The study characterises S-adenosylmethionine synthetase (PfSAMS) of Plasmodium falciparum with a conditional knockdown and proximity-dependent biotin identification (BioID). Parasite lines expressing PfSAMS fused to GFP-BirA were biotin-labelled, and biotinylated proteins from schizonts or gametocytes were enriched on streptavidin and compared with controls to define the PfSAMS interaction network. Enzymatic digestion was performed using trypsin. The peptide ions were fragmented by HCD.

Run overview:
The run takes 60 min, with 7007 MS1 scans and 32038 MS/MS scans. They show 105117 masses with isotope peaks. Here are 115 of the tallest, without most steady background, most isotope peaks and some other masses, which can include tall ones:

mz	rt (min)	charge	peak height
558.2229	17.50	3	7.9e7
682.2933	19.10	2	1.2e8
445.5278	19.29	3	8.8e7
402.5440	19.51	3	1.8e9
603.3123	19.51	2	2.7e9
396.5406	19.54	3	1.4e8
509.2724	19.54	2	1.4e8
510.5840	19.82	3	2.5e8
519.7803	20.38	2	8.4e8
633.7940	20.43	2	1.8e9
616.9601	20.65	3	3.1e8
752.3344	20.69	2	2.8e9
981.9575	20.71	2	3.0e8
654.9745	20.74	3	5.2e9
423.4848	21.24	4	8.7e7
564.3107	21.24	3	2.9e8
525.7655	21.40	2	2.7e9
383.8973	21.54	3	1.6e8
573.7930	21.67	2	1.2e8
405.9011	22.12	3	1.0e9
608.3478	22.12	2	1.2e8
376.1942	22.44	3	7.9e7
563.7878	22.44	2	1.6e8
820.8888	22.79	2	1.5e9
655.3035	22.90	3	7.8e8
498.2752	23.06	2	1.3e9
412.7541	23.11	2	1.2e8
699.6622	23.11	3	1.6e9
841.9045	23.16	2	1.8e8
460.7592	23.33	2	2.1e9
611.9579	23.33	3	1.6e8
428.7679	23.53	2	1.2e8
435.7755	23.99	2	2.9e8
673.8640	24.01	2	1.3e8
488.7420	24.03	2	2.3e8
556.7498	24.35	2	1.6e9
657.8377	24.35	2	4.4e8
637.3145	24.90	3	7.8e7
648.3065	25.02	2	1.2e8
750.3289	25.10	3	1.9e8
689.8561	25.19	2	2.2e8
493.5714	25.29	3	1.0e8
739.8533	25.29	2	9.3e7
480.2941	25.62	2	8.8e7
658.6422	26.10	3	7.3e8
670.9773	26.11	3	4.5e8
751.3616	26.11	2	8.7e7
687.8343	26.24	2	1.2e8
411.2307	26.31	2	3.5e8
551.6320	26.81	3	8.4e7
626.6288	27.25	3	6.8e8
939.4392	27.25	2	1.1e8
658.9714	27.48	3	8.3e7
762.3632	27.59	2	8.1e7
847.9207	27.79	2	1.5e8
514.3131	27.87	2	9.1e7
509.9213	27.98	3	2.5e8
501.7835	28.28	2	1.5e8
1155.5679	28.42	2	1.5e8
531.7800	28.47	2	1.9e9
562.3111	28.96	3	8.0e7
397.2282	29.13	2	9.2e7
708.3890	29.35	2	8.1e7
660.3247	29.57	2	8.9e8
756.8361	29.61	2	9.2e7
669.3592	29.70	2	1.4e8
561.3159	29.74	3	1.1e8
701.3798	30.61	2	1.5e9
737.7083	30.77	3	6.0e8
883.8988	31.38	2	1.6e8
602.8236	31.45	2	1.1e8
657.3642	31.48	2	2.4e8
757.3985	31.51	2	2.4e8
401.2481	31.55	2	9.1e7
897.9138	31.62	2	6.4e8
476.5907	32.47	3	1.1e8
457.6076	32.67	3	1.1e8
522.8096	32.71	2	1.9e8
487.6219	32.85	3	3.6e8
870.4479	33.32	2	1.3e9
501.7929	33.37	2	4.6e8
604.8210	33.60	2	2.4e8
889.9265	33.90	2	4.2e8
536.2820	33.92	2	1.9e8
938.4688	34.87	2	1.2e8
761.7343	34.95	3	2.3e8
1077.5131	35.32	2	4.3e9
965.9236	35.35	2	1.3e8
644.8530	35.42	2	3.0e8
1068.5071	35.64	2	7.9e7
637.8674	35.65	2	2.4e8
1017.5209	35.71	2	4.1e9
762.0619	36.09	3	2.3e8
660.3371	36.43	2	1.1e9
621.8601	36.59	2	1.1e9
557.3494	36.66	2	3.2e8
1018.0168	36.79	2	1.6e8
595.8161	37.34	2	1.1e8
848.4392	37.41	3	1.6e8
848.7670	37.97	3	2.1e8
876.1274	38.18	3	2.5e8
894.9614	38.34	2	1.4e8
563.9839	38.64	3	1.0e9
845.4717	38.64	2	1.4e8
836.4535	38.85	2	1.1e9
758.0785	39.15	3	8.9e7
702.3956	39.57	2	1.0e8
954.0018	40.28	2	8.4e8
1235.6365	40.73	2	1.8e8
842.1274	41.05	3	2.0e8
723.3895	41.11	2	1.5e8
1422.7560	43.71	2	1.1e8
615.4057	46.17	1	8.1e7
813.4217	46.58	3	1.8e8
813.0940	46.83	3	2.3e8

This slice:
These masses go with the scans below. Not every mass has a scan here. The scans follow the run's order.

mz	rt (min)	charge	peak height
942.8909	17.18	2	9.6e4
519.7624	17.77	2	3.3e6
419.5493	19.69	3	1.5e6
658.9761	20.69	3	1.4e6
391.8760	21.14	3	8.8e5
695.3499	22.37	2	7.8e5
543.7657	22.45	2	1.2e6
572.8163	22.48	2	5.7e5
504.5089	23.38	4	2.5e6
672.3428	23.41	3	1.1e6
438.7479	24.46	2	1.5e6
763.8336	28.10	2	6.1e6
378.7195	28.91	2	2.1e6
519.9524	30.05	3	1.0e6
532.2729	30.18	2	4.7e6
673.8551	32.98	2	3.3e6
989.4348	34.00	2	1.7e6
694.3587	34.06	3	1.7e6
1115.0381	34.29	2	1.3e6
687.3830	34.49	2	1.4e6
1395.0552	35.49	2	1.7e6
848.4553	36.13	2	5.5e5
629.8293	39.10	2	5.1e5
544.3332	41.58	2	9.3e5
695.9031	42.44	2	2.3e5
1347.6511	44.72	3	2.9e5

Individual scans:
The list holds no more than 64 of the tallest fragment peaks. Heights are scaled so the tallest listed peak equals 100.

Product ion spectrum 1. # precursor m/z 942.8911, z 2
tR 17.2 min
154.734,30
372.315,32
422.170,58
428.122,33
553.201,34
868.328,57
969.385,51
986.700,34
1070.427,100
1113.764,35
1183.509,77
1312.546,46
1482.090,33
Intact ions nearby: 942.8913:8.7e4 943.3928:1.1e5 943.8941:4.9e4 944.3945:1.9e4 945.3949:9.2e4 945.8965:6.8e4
What each peak is: 422.170 = y3, 868.328 = y7, 969.385 = y8, 1070.427 = y9, 1183.509 = y10, 1312.546 = y11
Sequence: ETNNNELTTNSNMC[Carbamidomethyl]DK 90%

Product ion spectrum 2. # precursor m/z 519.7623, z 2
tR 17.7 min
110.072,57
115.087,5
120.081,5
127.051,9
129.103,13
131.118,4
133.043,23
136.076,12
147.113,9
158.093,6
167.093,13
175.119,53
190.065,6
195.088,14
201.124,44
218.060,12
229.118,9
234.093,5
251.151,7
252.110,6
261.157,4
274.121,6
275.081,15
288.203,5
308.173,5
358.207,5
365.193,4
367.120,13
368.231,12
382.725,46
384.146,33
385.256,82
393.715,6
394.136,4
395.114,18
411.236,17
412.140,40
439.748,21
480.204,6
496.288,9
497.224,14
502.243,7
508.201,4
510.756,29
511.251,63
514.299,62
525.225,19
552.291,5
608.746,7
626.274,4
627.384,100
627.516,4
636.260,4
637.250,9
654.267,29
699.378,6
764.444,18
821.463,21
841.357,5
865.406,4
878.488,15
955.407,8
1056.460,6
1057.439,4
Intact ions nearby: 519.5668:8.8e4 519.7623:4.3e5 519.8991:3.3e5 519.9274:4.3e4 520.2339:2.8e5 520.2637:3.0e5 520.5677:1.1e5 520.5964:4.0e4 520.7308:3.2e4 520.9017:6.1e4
What each peak is: 110.072 = imm. H, 133.043 = a1, 158.093 = y1-NH3, 167.093 = internal-GH-CO, 175.119 = y1, 190.065 = a2, 195.088 = internal-GH, 218.060 = b2, 251.151 = internal-HL, 252.110 = internal-GGH, 275.081 = b3, 288.203 = y2, 308.173 = internal-GHL, 365.193 = internal-GGHL, 368.231 = y3-NH3, 382.725 = y6++, 384.146 = a4, 385.256 = y3, 411.236 = y7++, 412.140 = b4, 439.748 = y8++, 496.288 = y4-H2O, 510.756 = p-H2O++, 511.251 = p-NH3++, 514.299 = y4, 525.225 = b5, 626.274 = a6, 627.384 = y5, 636.260 = b6-H2O, 654.267 = b6, 764.444 = y6, 821.463 = y7, 878.488 = y8
Sequence: C[Carbamidomethyl]GGHLEPLR 99%

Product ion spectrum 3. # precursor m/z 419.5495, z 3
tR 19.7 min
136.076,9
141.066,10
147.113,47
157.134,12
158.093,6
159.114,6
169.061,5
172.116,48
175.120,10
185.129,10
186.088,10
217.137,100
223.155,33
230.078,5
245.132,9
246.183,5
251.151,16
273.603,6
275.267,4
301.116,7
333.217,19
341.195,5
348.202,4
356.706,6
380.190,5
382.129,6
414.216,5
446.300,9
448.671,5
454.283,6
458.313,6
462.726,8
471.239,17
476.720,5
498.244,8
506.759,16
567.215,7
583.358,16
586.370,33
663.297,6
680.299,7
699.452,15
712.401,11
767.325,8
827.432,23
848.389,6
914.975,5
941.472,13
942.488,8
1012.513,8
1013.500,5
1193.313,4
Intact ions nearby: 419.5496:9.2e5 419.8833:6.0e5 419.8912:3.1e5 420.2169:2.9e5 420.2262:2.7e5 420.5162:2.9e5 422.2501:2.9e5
What each peak is: 147.113 = y1, 157.134 = internal-IA-CO, 158.093 = internal-AN-CO, 185.129 = internal-IA, 186.088 = internal-AN, 217.137 = a2, 223.155 = internal-HI-CO, 230.078 = internal-ND, 245.132 = b2, 246.183 = y2, 251.151 = internal-HI, 301.116 = internal-AND, 333.217 = y3, 356.706 = y6++, 414.216 = y7++, 446.300 = y4, 462.726 = y8-NH3++, 471.239 = y8++, 498.244 = y9-NH3++, 506.759 = y9++, 583.358 = y5, 712.401 = y6, 827.432 = y7, 941.472 = y8, 1012.513 = y9
Sequence: MIANDEHISVK 99%

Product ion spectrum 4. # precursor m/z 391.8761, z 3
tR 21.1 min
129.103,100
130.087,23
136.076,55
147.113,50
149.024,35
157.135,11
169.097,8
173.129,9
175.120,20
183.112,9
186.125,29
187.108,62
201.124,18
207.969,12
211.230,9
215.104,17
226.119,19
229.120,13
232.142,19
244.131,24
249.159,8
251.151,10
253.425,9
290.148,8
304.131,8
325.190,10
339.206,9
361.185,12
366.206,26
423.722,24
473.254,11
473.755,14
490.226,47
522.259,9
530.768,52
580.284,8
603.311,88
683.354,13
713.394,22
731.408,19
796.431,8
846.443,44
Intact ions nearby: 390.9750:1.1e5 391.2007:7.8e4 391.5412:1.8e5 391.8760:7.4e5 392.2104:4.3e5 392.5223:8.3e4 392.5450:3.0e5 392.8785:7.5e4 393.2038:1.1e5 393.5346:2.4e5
What each peak is: 175.120 = y1, 187.108 = internal-DV-CO, 201.124 = a2, 215.104 = internal-DV, 229.120 = b2, 232.142 = y2, 244.131 = internal-DK, 361.185 = y3, 366.206 = y6++, 423.722 = y7++, 473.254 = y8++, 473.755 = y8++ isotope, 490.226 = y4, 522.259 = y9-NH3++, 530.768 = y9++, 603.311 = y5, 713.394 = y6-H2O, 731.408 = y6, 846.443 = y7
Sequence: IDVDKLEEGR 99%

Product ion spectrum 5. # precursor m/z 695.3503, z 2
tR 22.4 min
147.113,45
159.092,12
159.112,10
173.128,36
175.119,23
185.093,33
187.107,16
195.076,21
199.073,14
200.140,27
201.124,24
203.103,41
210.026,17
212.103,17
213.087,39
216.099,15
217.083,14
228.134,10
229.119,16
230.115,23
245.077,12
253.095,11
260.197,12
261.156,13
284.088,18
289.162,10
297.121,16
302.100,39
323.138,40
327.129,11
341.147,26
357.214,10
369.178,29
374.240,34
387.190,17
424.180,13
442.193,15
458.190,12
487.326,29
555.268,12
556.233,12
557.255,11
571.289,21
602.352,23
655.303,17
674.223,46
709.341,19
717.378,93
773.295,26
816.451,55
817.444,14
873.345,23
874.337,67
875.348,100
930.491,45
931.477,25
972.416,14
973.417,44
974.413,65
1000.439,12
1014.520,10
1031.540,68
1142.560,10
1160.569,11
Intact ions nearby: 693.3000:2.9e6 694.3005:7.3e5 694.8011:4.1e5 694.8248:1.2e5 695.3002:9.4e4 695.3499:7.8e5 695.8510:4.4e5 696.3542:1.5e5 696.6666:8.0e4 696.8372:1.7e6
What each peak is: 147.113 = y1, 203.103 = a2, 213.087 = b2-H2O, 260.197 = y2, 341.147 = b3-H2O, 357.214 = y3-NH3, 374.240 = y3, 442.193 = b4-H2O, 458.190 = internal-DDIN, 487.326 = y4, 556.233 = b5-H2O, 602.352 = y5, 655.303 = b6-H2O, 717.378 = y6, 816.451 = y7, 930.491 = y8, 1014.520 = y9-NH3, 1031.540 = y9
Sequence: ETQTNVDDINIK 99%

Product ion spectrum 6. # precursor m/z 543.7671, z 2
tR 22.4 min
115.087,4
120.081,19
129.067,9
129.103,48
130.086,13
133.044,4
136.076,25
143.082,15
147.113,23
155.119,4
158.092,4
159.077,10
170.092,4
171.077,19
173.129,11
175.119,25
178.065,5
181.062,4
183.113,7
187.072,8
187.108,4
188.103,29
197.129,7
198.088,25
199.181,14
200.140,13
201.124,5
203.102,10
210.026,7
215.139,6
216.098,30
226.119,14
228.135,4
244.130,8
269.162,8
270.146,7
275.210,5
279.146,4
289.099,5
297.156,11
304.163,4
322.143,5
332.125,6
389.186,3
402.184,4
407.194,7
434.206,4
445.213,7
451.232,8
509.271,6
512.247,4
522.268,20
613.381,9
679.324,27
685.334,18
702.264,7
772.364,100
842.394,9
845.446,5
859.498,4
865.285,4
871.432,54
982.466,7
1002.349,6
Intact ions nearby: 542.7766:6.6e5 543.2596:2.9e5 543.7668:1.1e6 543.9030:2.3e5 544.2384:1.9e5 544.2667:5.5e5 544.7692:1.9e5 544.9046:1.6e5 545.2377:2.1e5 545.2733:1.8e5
What each peak is: 120.081 = imm. F, 136.076 = imm. Y, 158.092 = y1-NH3, 173.129 = internal-TV-CO, 175.119 = y1, 183.113 = internal-TV-H2O, 187.108 = internal-VS, 188.103 = a2, 198.088 = b2-H2O, 201.124 = internal-TV, 216.098 = b2, 297.156 = b3-H2O, 304.163 = y2, 322.143 = internal-SYA, 434.206 = y3-NH3, 451.232 = y3, 522.268 = y4, 685.334 = y5, 772.364 = y6, 871.432 = y7
Sequence: NTVSYAFER 99%

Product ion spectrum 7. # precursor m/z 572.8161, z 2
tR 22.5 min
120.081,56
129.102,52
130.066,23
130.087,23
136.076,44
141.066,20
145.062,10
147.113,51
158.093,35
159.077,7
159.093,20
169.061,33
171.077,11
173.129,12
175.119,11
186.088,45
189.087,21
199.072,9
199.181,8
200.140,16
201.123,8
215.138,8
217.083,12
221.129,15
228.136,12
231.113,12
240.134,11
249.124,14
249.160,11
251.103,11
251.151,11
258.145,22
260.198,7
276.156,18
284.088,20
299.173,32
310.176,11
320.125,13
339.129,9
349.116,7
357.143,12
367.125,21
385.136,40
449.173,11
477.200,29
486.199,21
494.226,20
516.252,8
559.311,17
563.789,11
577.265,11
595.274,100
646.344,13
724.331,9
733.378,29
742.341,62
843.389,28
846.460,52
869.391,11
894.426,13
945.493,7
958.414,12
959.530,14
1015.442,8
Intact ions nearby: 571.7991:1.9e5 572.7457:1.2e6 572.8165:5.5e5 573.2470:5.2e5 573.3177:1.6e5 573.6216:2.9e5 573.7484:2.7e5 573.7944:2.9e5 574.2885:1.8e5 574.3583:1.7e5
What each peak is: 129.102 = y1-H2O, 130.087 = y1-NH3, 147.113 = y1, 158.093 = a2, 169.061 = b2-NH3, 186.088 = b2, 299.173 = b3, 559.311 = y5, 646.344 = y6, 733.378 = y7, 846.460 = y8
Sequence: NAILSSPESVK 99%

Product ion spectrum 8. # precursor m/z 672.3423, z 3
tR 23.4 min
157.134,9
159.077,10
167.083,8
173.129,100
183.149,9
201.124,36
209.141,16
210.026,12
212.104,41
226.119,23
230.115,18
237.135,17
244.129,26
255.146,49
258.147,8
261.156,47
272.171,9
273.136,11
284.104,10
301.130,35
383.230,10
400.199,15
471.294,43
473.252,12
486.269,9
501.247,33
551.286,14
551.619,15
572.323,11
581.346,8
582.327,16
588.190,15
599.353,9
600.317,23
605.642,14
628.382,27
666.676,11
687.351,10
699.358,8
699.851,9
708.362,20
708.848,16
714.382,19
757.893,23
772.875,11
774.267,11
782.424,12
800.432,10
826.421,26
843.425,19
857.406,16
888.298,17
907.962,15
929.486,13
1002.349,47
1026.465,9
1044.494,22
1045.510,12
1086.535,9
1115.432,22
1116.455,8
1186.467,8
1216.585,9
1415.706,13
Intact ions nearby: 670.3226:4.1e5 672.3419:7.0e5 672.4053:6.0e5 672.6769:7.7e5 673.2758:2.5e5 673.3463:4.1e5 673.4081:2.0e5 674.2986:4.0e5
What each peak is: 173.129 = a2, 201.124 = b2, 209.141 = internal-HV-CO, 226.119 = internal-QP, 237.135 = internal-HV, 244.129 = y2-NH3, 258.147 = internal-KE, 261.156 = y2, 273.136 = internal-YH-CO, 301.130 = internal-YH, 400.199 = internal-YHV, 471.294 = y4, 473.252 = a4, 486.269 = y8++, 501.247 = b4, 551.286 = y14+++, 551.619 = y14+++ isotope, 572.323 = a5, 582.327 = y5-NH3, 599.353 = y5, 600.317 = b5, 605.642 = y15+++, 666.676 = p-NH3+++, 687.351 = b6, 699.358 = y12-H2O++, 699.851 = y12-NH3++, 708.362 = y12++, 708.848 = b12++, 714.382 = y6, 757.893 = y13++, 772.875 = b13++, 782.424 = b7-H2O, 800.432 = b7, 826.421 = y14++, 843.425 = y7, 907.962 = y15++, 929.486 = b8, 1044.494 = b9, 1086.535 = y9, 1415.706 = y12
Sequence: SLYHVSLEDKEDQPLNK 99%

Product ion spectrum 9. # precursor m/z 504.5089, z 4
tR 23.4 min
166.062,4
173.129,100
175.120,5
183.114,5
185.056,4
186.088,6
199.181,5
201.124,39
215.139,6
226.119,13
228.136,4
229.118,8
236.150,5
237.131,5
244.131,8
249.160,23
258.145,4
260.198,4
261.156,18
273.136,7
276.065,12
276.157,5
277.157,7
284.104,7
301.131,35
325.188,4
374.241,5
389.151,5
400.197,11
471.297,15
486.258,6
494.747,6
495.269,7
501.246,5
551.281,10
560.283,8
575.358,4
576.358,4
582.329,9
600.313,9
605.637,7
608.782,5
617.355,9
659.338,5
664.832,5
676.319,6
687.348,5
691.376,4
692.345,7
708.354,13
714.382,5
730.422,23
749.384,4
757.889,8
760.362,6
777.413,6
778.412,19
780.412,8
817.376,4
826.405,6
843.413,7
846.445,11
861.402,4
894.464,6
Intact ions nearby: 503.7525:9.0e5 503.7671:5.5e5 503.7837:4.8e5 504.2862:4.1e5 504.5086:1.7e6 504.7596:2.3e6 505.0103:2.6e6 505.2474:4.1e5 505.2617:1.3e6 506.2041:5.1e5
Same neutral mass as scan 8, at another charge and at about the same time. Shared peaks include that scan's y4, y6, y7, y8++, y12++, y13++, y14+++ and y15+++.
What each peak is: 173.129 = a2, 183.114 = b2-H2O, 201.124 = b2, 226.119 = internal-QP, 228.136 = internal-LN, 236.150 = y4++, 244.131 = y2-NH3, 249.160 = internal-LY-CO, 258.145 = internal-KE, 261.156 = y2, 273.136 = internal-YH-CO, 277.157 = internal-LY, 301.131 = internal-YH, 325.188 = internal-PLN, 374.241 = y3, 400.197 = internal-YHV, 471.297 = y4, 486.258 = y8++, 501.246 = b4, 551.281 = y14+++, 582.329 = y5-NH3, 600.313 = b5, 605.637 = y15+++, 664.832 = y11++, 687.348 = b6, 708.354 = y12++, 714.382 = y6, 749.384 = y13-NH3++, 757.889 = y13++, 843.413 = y7
Sequence: SLYHVSLEDKEDQPLNK 99%

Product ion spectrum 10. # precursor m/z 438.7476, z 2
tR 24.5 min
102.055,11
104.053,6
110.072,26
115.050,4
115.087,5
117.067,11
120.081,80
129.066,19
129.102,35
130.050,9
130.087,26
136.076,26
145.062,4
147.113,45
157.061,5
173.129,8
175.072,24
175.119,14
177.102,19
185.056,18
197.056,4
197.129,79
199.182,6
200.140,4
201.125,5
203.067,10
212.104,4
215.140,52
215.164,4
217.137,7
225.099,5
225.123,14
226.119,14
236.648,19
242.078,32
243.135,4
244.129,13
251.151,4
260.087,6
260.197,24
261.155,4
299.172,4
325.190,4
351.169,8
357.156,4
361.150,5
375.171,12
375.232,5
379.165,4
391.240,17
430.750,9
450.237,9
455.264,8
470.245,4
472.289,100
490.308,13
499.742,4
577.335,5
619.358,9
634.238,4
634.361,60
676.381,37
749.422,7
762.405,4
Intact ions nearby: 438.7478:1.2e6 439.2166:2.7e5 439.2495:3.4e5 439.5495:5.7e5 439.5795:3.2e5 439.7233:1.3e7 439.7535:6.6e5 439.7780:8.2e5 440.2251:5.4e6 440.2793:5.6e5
What each peak is: 102.055 = a1, 104.053 = imm. M, 129.102 = y1-H2O, 130.087 = y1-NH3, 147.113 = y1, 215.140 = a2, 225.123 = b2-H2O, 226.119 = internal-GSV-H2O, 243.135 = b2, 244.129 = internal-GSV, 260.197 = y2, 375.171 = internal-GSVM, 391.240 = y3, 490.308 = y4, 577.335 = y5, 634.361 = y6
Sequence: EIGSVMIK 99%

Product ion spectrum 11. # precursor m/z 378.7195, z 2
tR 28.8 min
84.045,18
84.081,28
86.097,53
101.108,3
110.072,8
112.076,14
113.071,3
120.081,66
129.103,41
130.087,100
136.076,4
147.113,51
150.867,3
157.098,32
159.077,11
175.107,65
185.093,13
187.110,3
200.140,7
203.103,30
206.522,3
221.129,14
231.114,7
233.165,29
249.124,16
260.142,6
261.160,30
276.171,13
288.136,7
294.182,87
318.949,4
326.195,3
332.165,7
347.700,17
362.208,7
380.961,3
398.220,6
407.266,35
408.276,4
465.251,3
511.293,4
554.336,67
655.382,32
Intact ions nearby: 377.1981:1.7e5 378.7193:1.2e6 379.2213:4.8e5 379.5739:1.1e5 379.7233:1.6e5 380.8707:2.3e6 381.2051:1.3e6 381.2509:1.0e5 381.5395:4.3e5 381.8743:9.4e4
What each peak is: none made
Sequence: unknown

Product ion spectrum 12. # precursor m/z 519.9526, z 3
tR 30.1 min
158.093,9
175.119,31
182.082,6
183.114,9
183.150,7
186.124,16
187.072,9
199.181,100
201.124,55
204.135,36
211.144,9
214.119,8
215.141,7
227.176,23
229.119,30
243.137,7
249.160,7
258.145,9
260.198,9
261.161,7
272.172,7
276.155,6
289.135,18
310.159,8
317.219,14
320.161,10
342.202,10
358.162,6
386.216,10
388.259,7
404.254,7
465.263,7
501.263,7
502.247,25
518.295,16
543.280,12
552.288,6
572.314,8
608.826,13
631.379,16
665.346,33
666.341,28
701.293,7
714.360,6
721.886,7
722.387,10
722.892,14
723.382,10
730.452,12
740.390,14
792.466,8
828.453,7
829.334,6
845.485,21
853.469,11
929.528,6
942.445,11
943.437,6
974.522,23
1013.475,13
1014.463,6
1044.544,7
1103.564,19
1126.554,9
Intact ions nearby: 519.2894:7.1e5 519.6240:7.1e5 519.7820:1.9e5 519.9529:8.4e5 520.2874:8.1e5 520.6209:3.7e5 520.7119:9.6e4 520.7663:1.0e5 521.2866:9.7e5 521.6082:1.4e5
What each peak is: 199.181 = a2, 227.176 = b2, 258.145 = y2-H2O, 276.155 = y2, 342.202 = b3, 358.162 = internal-DLE, 404.254 = y3, 501.263 = y4-NH3, 518.295 = y4, 543.280 = y9-H2O++, 552.288 = y9++, 608.826 = y10++, 631.379 = y5, 666.341 = y11++, 714.360 = y12-NH3++, 722.892 = y12++, 730.452 = y6, 828.453 = y7-NH3, 845.485 = y7, 974.522 = y8, 1103.564 = y9
Sequence: ILDLEEDVLNKEK 99%

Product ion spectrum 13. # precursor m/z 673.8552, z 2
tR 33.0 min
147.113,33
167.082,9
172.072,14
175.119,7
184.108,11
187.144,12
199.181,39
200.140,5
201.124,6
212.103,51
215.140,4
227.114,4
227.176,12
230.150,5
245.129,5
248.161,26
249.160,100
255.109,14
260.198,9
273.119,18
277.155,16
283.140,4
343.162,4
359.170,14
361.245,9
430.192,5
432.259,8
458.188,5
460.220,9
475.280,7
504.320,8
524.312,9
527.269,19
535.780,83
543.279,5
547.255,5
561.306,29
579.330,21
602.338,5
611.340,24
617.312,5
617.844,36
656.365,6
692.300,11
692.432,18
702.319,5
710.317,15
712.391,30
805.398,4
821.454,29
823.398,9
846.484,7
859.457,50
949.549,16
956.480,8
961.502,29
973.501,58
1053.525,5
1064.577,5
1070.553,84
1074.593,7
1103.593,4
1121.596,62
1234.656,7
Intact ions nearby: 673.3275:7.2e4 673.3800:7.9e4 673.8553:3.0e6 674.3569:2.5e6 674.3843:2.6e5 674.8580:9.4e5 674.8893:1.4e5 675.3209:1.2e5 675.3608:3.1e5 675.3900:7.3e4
What each peak is: 147.113 = y1, 184.108 = internal-PN-CO, 187.144 = internal-IT-CO, 212.103 = internal-PN, 215.140 = internal-IT, 230.150 = y2-H2O, 248.161 = y2, 249.160 = a2, 277.155 = b2, 359.170 = internal-PNF, 361.245 = y3, 460.220 = internal-PNFT, 524.312 = y4, 527.269 = y9-NH3++, 535.780 = y9++, 547.255 = internal-PNFTS, 611.340 = y5, 617.312 = y10++, 710.317 = internal-PNFTSY, 712.391 = y6, 823.398 = b7, 859.457 = y7, 956.480 = y8-NH3, 973.501 = y8, 1053.525 = y9-NH3, 1070.553 = y9
Sequence: IYPNFTSYITK 99%

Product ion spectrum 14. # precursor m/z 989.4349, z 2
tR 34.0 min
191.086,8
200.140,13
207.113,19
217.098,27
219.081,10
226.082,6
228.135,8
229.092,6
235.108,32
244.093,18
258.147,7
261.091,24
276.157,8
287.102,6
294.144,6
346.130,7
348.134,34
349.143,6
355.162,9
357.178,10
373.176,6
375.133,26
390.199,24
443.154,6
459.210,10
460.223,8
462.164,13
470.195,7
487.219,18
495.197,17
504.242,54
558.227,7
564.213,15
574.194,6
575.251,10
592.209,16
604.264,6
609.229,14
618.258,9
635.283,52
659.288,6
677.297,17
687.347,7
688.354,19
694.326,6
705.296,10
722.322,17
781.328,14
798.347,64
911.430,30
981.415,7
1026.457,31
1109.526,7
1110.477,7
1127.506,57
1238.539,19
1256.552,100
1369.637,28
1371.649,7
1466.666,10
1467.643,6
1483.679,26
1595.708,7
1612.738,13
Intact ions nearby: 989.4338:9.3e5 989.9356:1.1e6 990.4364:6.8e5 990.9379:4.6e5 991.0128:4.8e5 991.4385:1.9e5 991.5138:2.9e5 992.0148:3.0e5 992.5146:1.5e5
What each peak is: 191.086 = internal-SM-CO, 200.140 = internal-NI-CO, 207.113 = a2, 217.098 = b2-H2O, 219.081 = internal-SM, 226.082 = internal-EN-H2O, 228.135 = internal-NI, 229.092 = internal-NN, 235.108 = b2, 244.093 = internal-EN, 258.147 = y2-H2O, 261.091 = internal-ME, 276.157 = y2, 348.134 = b3-H2O, 357.178 = internal-ENI, 373.176 = y3-NH3, 375.133 = internal-MEN, 390.199 = y3, 459.210 = internal-IETD, 462.164 = internal-SMEN, 487.219 = y4-NH3, 495.197 = b4, 504.242 = y4, 592.209 = b5-NH3, 609.229 = b5, 618.258 = y5-NH3, 635.283 = y5, 694.326 = a6, 705.296 = b6-NH3, 722.322 = b6, 781.328 = y6-NH3, 798.347 = y6, 911.430 = y7, 1026.457 = y8, 1110.477 = y9-NH3, 1127.506 = y9, 1238.539 = y10-H2O, 1256.552 = y10, 1369.637 = y11, 1466.666 = y12-NH3, 1483.679 = y12, 1595.708 = y13-NH3, 1612.738 = y13
Sequence: FSMENIETDIYMNNEK 99%

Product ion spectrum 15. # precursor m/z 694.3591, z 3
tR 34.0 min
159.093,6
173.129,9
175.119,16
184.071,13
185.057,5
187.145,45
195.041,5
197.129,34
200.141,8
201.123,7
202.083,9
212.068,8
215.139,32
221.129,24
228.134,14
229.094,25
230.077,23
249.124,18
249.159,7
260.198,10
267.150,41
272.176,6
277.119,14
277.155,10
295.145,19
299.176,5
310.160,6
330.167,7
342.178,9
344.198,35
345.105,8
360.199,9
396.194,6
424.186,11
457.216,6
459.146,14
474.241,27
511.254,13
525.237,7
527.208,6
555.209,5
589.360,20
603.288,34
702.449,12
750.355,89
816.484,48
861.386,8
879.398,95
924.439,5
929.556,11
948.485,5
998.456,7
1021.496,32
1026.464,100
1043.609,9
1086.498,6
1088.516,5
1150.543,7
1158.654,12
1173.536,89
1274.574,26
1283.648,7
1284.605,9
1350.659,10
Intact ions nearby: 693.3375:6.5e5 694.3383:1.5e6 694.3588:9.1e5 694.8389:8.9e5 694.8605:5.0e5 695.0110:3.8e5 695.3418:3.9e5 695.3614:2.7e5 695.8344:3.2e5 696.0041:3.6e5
What each peak is: 175.119 = y1, 212.068 = b2-NH3, 229.094 = b2, 342.178 = b3, 511.254 = y8++, 924.439 = y7, 1021.496 = y8, 1150.543 = y9, 1350.659 = y11
Sequence: NNIYLISLEPEEESFKR 90%
Likely co-fragmented peptide: ITFFEFENGQR/2 at m/z 694.34, with 215.139 = b2, 360.199 = y3, 474.241 = y4, 603.288 = y5, 750.355 = y6, 879.398 = y7, 1026.464 = y8, 1173.536 = y9, 1274.574 = y10

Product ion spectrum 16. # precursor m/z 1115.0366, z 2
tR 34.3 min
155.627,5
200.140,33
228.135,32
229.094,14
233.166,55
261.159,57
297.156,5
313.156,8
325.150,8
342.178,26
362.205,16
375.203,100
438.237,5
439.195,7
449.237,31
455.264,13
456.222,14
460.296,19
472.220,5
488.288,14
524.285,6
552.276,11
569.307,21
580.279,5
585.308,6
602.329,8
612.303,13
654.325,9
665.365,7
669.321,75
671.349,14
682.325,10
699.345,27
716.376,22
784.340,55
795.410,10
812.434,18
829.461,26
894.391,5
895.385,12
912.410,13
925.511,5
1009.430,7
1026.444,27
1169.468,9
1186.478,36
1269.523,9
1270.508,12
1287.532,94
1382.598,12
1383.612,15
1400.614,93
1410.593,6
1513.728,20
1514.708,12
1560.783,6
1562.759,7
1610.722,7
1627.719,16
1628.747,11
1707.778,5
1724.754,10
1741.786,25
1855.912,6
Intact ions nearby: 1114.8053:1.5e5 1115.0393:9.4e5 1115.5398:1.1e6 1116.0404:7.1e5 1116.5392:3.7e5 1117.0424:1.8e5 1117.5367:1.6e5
What each peak is: 200.140 = internal-IN-CO, 228.135 = internal-IN, 229.094 = internal-NN, 233.166 = a2, 261.159 = b2, 342.178 = internal-NIN, 362.205 = y3, 375.203 = b3, 449.237 = y4, 455.264 = internal-ININ, 456.222 = internal-NINN, 460.296 = a4, 488.288 = b4, 585.308 = b5-NH3, 602.329 = b5, 612.303 = y5, 669.321 = y6, 699.345 = b6-NH3, 716.376 = b6, 784.340 = y7, 812.434 = b7-NH3, 829.461 = b7, 894.391 = y8-H2O, 895.385 = y8-NH3, 912.410 = y8, 925.511 = b8-NH3, 1009.430 = y9-NH3, 1026.444 = y9, 1169.468 = y10-NH3, 1186.478 = y10, 1269.523 = y11-H2O, 1270.508 = y11-NH3, 1287.532 = y11, 1382.598 = y12-H2O, 1383.612 = y12-H2O isotope, 1400.614 = y12, 1610.722 = y14-NH3, 1627.719 = y14, 1724.754 = y15-NH3, 1741.786 = y15
Sequence: FININNIITC[Carbamidomethyl]NQN[Deamidated]GYSTNK 99%

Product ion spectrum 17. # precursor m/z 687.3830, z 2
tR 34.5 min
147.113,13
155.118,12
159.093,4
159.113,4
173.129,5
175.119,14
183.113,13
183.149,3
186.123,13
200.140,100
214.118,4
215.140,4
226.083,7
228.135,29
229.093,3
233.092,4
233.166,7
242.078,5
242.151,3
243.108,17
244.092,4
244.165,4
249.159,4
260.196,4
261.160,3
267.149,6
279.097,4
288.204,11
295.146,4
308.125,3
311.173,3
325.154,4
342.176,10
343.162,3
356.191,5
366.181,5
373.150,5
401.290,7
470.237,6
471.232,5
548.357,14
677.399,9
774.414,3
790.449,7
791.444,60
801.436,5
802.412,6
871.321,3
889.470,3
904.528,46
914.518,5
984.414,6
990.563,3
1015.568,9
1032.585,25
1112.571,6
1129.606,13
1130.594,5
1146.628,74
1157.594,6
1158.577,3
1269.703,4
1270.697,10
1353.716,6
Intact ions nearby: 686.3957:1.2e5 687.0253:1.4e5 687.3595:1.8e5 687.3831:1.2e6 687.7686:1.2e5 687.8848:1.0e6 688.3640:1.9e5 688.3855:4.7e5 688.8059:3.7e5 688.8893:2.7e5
What each peak is: 175.119 = y1, 200.140 = a2, 226.083 = internal-NE-H2O, 228.135 = b2, 233.166 = internal-FI-CO, 242.151 = internal-QI, 243.108 = internal-NQ, 244.092 = internal-NE, 261.160 = internal-FI, 288.204 = y2, 325.154 = b3-NH3, 342.176 = b3, 356.191 = internal-INQ, 401.290 = y3, 470.237 = b4, 548.357 = y4, 677.399 = y5, 774.414 = y6-NH3, 791.444 = y6, 904.528 = y7, 1015.568 = y8-NH3, 1032.585 = y8, 1129.606 = y9-NH3, 1146.628 = y9
Sequence: NINQINEFILR 99%

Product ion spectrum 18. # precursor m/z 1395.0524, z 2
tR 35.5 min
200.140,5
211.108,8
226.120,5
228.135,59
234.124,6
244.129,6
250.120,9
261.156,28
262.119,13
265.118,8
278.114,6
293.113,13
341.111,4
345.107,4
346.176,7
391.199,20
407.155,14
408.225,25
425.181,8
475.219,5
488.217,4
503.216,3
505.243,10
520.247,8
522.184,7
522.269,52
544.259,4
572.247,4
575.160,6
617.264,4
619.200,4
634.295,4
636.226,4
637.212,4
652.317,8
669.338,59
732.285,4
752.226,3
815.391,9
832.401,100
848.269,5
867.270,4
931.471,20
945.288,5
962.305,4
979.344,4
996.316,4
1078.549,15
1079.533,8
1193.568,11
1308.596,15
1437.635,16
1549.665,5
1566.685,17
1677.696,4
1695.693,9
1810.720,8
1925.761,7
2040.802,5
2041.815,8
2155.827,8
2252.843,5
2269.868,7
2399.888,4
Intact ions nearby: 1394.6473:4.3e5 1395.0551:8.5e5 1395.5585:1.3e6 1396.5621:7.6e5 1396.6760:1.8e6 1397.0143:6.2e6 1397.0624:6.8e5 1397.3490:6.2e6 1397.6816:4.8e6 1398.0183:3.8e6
What each peak is: 200.140 = a2, 211.108 = b2-NH3, 228.135 = b2, 234.124 = internal-FN-CO, 244.129 = y2-NH3, 250.120 = internal-NY-CO, 261.156 = y2, 262.119 = internal-FN, 265.118 = internal-YE-CO, 278.114 = internal-NY, 293.113 = internal-YE, 345.107 = internal-NDD, 391.199 = b3, 407.155 = internal-NYE, 408.225 = y3, 425.181 = internal-YFN, 503.216 = b4-NH3, 505.243 = y4-NH3, 520.247 = b4, 522.184 = internal-YEND, 522.269 = y4, 617.264 = b5-NH3, 652.317 = y5-NH3, 669.338 = y5, 732.285 = b6-NH3, 832.401 = y6, 931.471 = y7, 1078.549 = y8, 1193.568 = y9, 1308.596 = y10, 1437.635 = y11, 1549.665 = y12-NH3, 1566.685 = y12, 1677.696 = y13-H2O, 1925.761 = y15, 2040.802 = y16, 2041.815 = y16 isotope, 2155.827 = y17, 2252.843 = y18-NH3, 2269.868 = y18
Sequence: INYENDDDDEEEDDFVYFNFNK 90%

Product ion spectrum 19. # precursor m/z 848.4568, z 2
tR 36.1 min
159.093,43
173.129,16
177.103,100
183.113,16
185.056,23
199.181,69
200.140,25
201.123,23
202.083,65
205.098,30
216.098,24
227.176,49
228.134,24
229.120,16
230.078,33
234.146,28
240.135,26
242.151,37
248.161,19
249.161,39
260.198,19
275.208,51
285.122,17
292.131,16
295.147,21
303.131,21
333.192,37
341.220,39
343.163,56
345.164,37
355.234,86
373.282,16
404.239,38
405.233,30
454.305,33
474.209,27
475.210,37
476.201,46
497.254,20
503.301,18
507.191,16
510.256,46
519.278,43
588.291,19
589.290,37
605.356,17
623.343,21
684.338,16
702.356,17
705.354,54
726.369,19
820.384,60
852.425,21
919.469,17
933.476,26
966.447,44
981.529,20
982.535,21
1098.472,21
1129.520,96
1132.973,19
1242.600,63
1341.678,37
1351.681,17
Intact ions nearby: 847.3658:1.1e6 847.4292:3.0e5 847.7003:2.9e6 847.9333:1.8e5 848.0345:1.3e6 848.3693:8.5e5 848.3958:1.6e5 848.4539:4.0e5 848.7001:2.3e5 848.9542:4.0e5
What each peak is: 199.181 = a2, 227.176 = b2, 234.146 = y2, 341.220 = internal-LQV, 343.163 = internal-NDI, 355.234 = b3, 454.305 = b4, 475.210 = y8-NH3++, 510.256 = y4, 623.343 = y5, 726.369 = y12-H2O++, 852.425 = y7, 966.447 = y8, 1129.520 = y9, 1242.600 = y10, 1341.678 = y11
Sequence: ILQVLYNNDIFESK 99%

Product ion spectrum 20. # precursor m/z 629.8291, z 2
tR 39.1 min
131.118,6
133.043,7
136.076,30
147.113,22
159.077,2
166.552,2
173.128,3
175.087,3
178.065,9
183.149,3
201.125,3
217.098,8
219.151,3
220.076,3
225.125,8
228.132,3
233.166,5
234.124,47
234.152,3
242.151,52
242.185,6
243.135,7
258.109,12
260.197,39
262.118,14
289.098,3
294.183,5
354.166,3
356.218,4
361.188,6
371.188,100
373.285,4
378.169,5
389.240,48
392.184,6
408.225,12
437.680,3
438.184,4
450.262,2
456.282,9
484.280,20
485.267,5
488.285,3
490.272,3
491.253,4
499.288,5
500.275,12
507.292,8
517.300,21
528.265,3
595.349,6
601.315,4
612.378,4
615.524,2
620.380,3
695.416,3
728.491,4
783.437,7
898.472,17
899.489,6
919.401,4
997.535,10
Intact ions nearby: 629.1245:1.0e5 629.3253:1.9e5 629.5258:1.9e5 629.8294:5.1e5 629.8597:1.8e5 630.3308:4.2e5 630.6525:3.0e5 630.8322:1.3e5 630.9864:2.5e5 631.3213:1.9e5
What each peak is: 136.076 = imm. Y, 147.113 = y1, 234.124 = a2, 262.118 = b2, 294.183 = y2, 361.188 = b3, 378.169 = internal-VDY, 392.184 = internal-DYL, 408.225 = y3, 490.272 = y4-NH3, 491.253 = internal-VDYL, 507.292 = y4, 620.380 = y5, 783.437 = y6, 898.472 = y7, 997.535 = y8
Sequence: NFVDYLVNFK 99%

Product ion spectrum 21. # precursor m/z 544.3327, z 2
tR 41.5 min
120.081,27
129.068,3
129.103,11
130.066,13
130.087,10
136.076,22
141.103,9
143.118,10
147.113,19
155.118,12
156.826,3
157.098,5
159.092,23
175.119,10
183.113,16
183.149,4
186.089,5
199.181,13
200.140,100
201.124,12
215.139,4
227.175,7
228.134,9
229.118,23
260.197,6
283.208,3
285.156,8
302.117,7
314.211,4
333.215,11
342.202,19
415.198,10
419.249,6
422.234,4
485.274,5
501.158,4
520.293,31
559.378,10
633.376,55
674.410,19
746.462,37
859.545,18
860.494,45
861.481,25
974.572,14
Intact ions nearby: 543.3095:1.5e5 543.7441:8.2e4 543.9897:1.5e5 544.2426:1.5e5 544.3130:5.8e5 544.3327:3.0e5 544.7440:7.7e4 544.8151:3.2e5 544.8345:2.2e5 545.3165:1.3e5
What each peak is: 175.119 = y1, 201.124 = a2, 229.118 = b2, 314.211 = a3, 342.202 = b3, 419.249 = y3, 520.293 = y4, 633.376 = y5, 746.462 = y6, 859.545 = y7, 974.572 = y8
Sequence: LDILLTMIR 99%
Likely co-fragmented peptide: NIWDLLSVK/2 at m/z 544.31, with 147.113 = y1, 228.134 = b2, 333.215 = y3, 559.378 = y5, 674.410 = y6, 860.494 = y7

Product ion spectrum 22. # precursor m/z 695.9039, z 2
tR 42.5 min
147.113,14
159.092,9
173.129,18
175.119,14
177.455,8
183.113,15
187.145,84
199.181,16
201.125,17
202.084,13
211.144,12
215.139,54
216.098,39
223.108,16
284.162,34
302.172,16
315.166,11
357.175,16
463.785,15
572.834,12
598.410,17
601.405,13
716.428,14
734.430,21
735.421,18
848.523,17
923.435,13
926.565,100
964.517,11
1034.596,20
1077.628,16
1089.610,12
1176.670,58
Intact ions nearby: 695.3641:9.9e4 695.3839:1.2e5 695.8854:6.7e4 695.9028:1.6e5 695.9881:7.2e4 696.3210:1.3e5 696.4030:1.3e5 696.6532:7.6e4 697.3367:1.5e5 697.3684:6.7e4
What each peak is: 173.129 = internal-LS-CO, 175.119 = y1, 183.113 = internal-LS-H2O, 187.145 = a2, 201.125 = internal-LS, 211.144 = internal-PL, 215.139 = b2, 284.162 = b3-H2O, 302.172 = b3, 463.785 = y8++, 601.405 = y5, 716.428 = y6, 926.565 = y8, 1089.610 = y9, 1176.670 = y10
Sequence: TLSYPLDLLSIR 99%

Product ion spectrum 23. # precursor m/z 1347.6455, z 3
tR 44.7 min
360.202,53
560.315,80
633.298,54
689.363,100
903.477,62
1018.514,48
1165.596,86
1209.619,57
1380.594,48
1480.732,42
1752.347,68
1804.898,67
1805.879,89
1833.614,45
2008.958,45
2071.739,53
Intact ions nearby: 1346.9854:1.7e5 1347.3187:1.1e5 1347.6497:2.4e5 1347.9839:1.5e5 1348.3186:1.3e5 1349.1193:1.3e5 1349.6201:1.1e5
What each peak is: 360.202 = y3, 560.315 = y5, 689.363 = y6, 903.477 = y8, 1018.514 = y9, 1165.596 = y10, 1209.619 = b11, 1804.898 = y16
Sequence: VLGVGVTYQEYPETM[Oxidation]LYNC[Carbamidomethyl]PNNSNLFDTIESLQGR picked at isotope +3 40% or VLGVGVTYQEYPETM[Oxidation]LYNC[Carbamidomethyl]PNNSN[Deamidated]LFDTIESLQGR picked at isotope +2 15% or something unlisted 45%
The 1 Da shift has two readings: isotope or deamidation.

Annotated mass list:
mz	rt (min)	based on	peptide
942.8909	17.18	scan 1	ETNNNELTTNSNMC[Carbamidomethyl]DK
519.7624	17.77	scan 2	C[Carbamidomethyl]GGHLEPLR
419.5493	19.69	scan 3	MIANDEHISVK
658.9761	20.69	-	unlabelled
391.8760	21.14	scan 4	IDVDKLEEGR
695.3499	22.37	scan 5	ETQTNVDDINIK
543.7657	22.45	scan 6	NTVSYAFER
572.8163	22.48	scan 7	NAILSSPESVK
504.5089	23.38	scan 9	SLYHVSLEDKEDQPLNK
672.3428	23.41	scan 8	SLYHVSLEDKEDQPLNK
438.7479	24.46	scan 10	EIGSVMIK
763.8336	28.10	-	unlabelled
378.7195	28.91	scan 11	unlabelled
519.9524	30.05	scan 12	ILDLEEDVLNKEK
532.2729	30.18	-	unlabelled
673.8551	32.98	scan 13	IYPNFTSYITK
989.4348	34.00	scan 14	FSMENIETDIYMNNEK
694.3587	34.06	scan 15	NNIYLISLEPEEESFKR
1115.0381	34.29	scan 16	FININNIITC[Carbamidomethyl]NQN[Deamidated]GYSTNK
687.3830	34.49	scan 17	NINQINEFILR
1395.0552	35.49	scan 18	INYENDDDDEEEDDFVYFNFNK
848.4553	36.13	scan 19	ILQVLYNNDIFESK
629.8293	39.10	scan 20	NFVDYLVNFK
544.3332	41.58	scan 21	LDILLTMIR
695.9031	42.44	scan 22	TLSYPLDLLSIR
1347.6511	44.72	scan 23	VLGVGVTYQEYPETM[Oxidation]LYNC[Carbamidomethyl]PNNSNLFDTIESLQGR picked at isotope +3 (only a guess)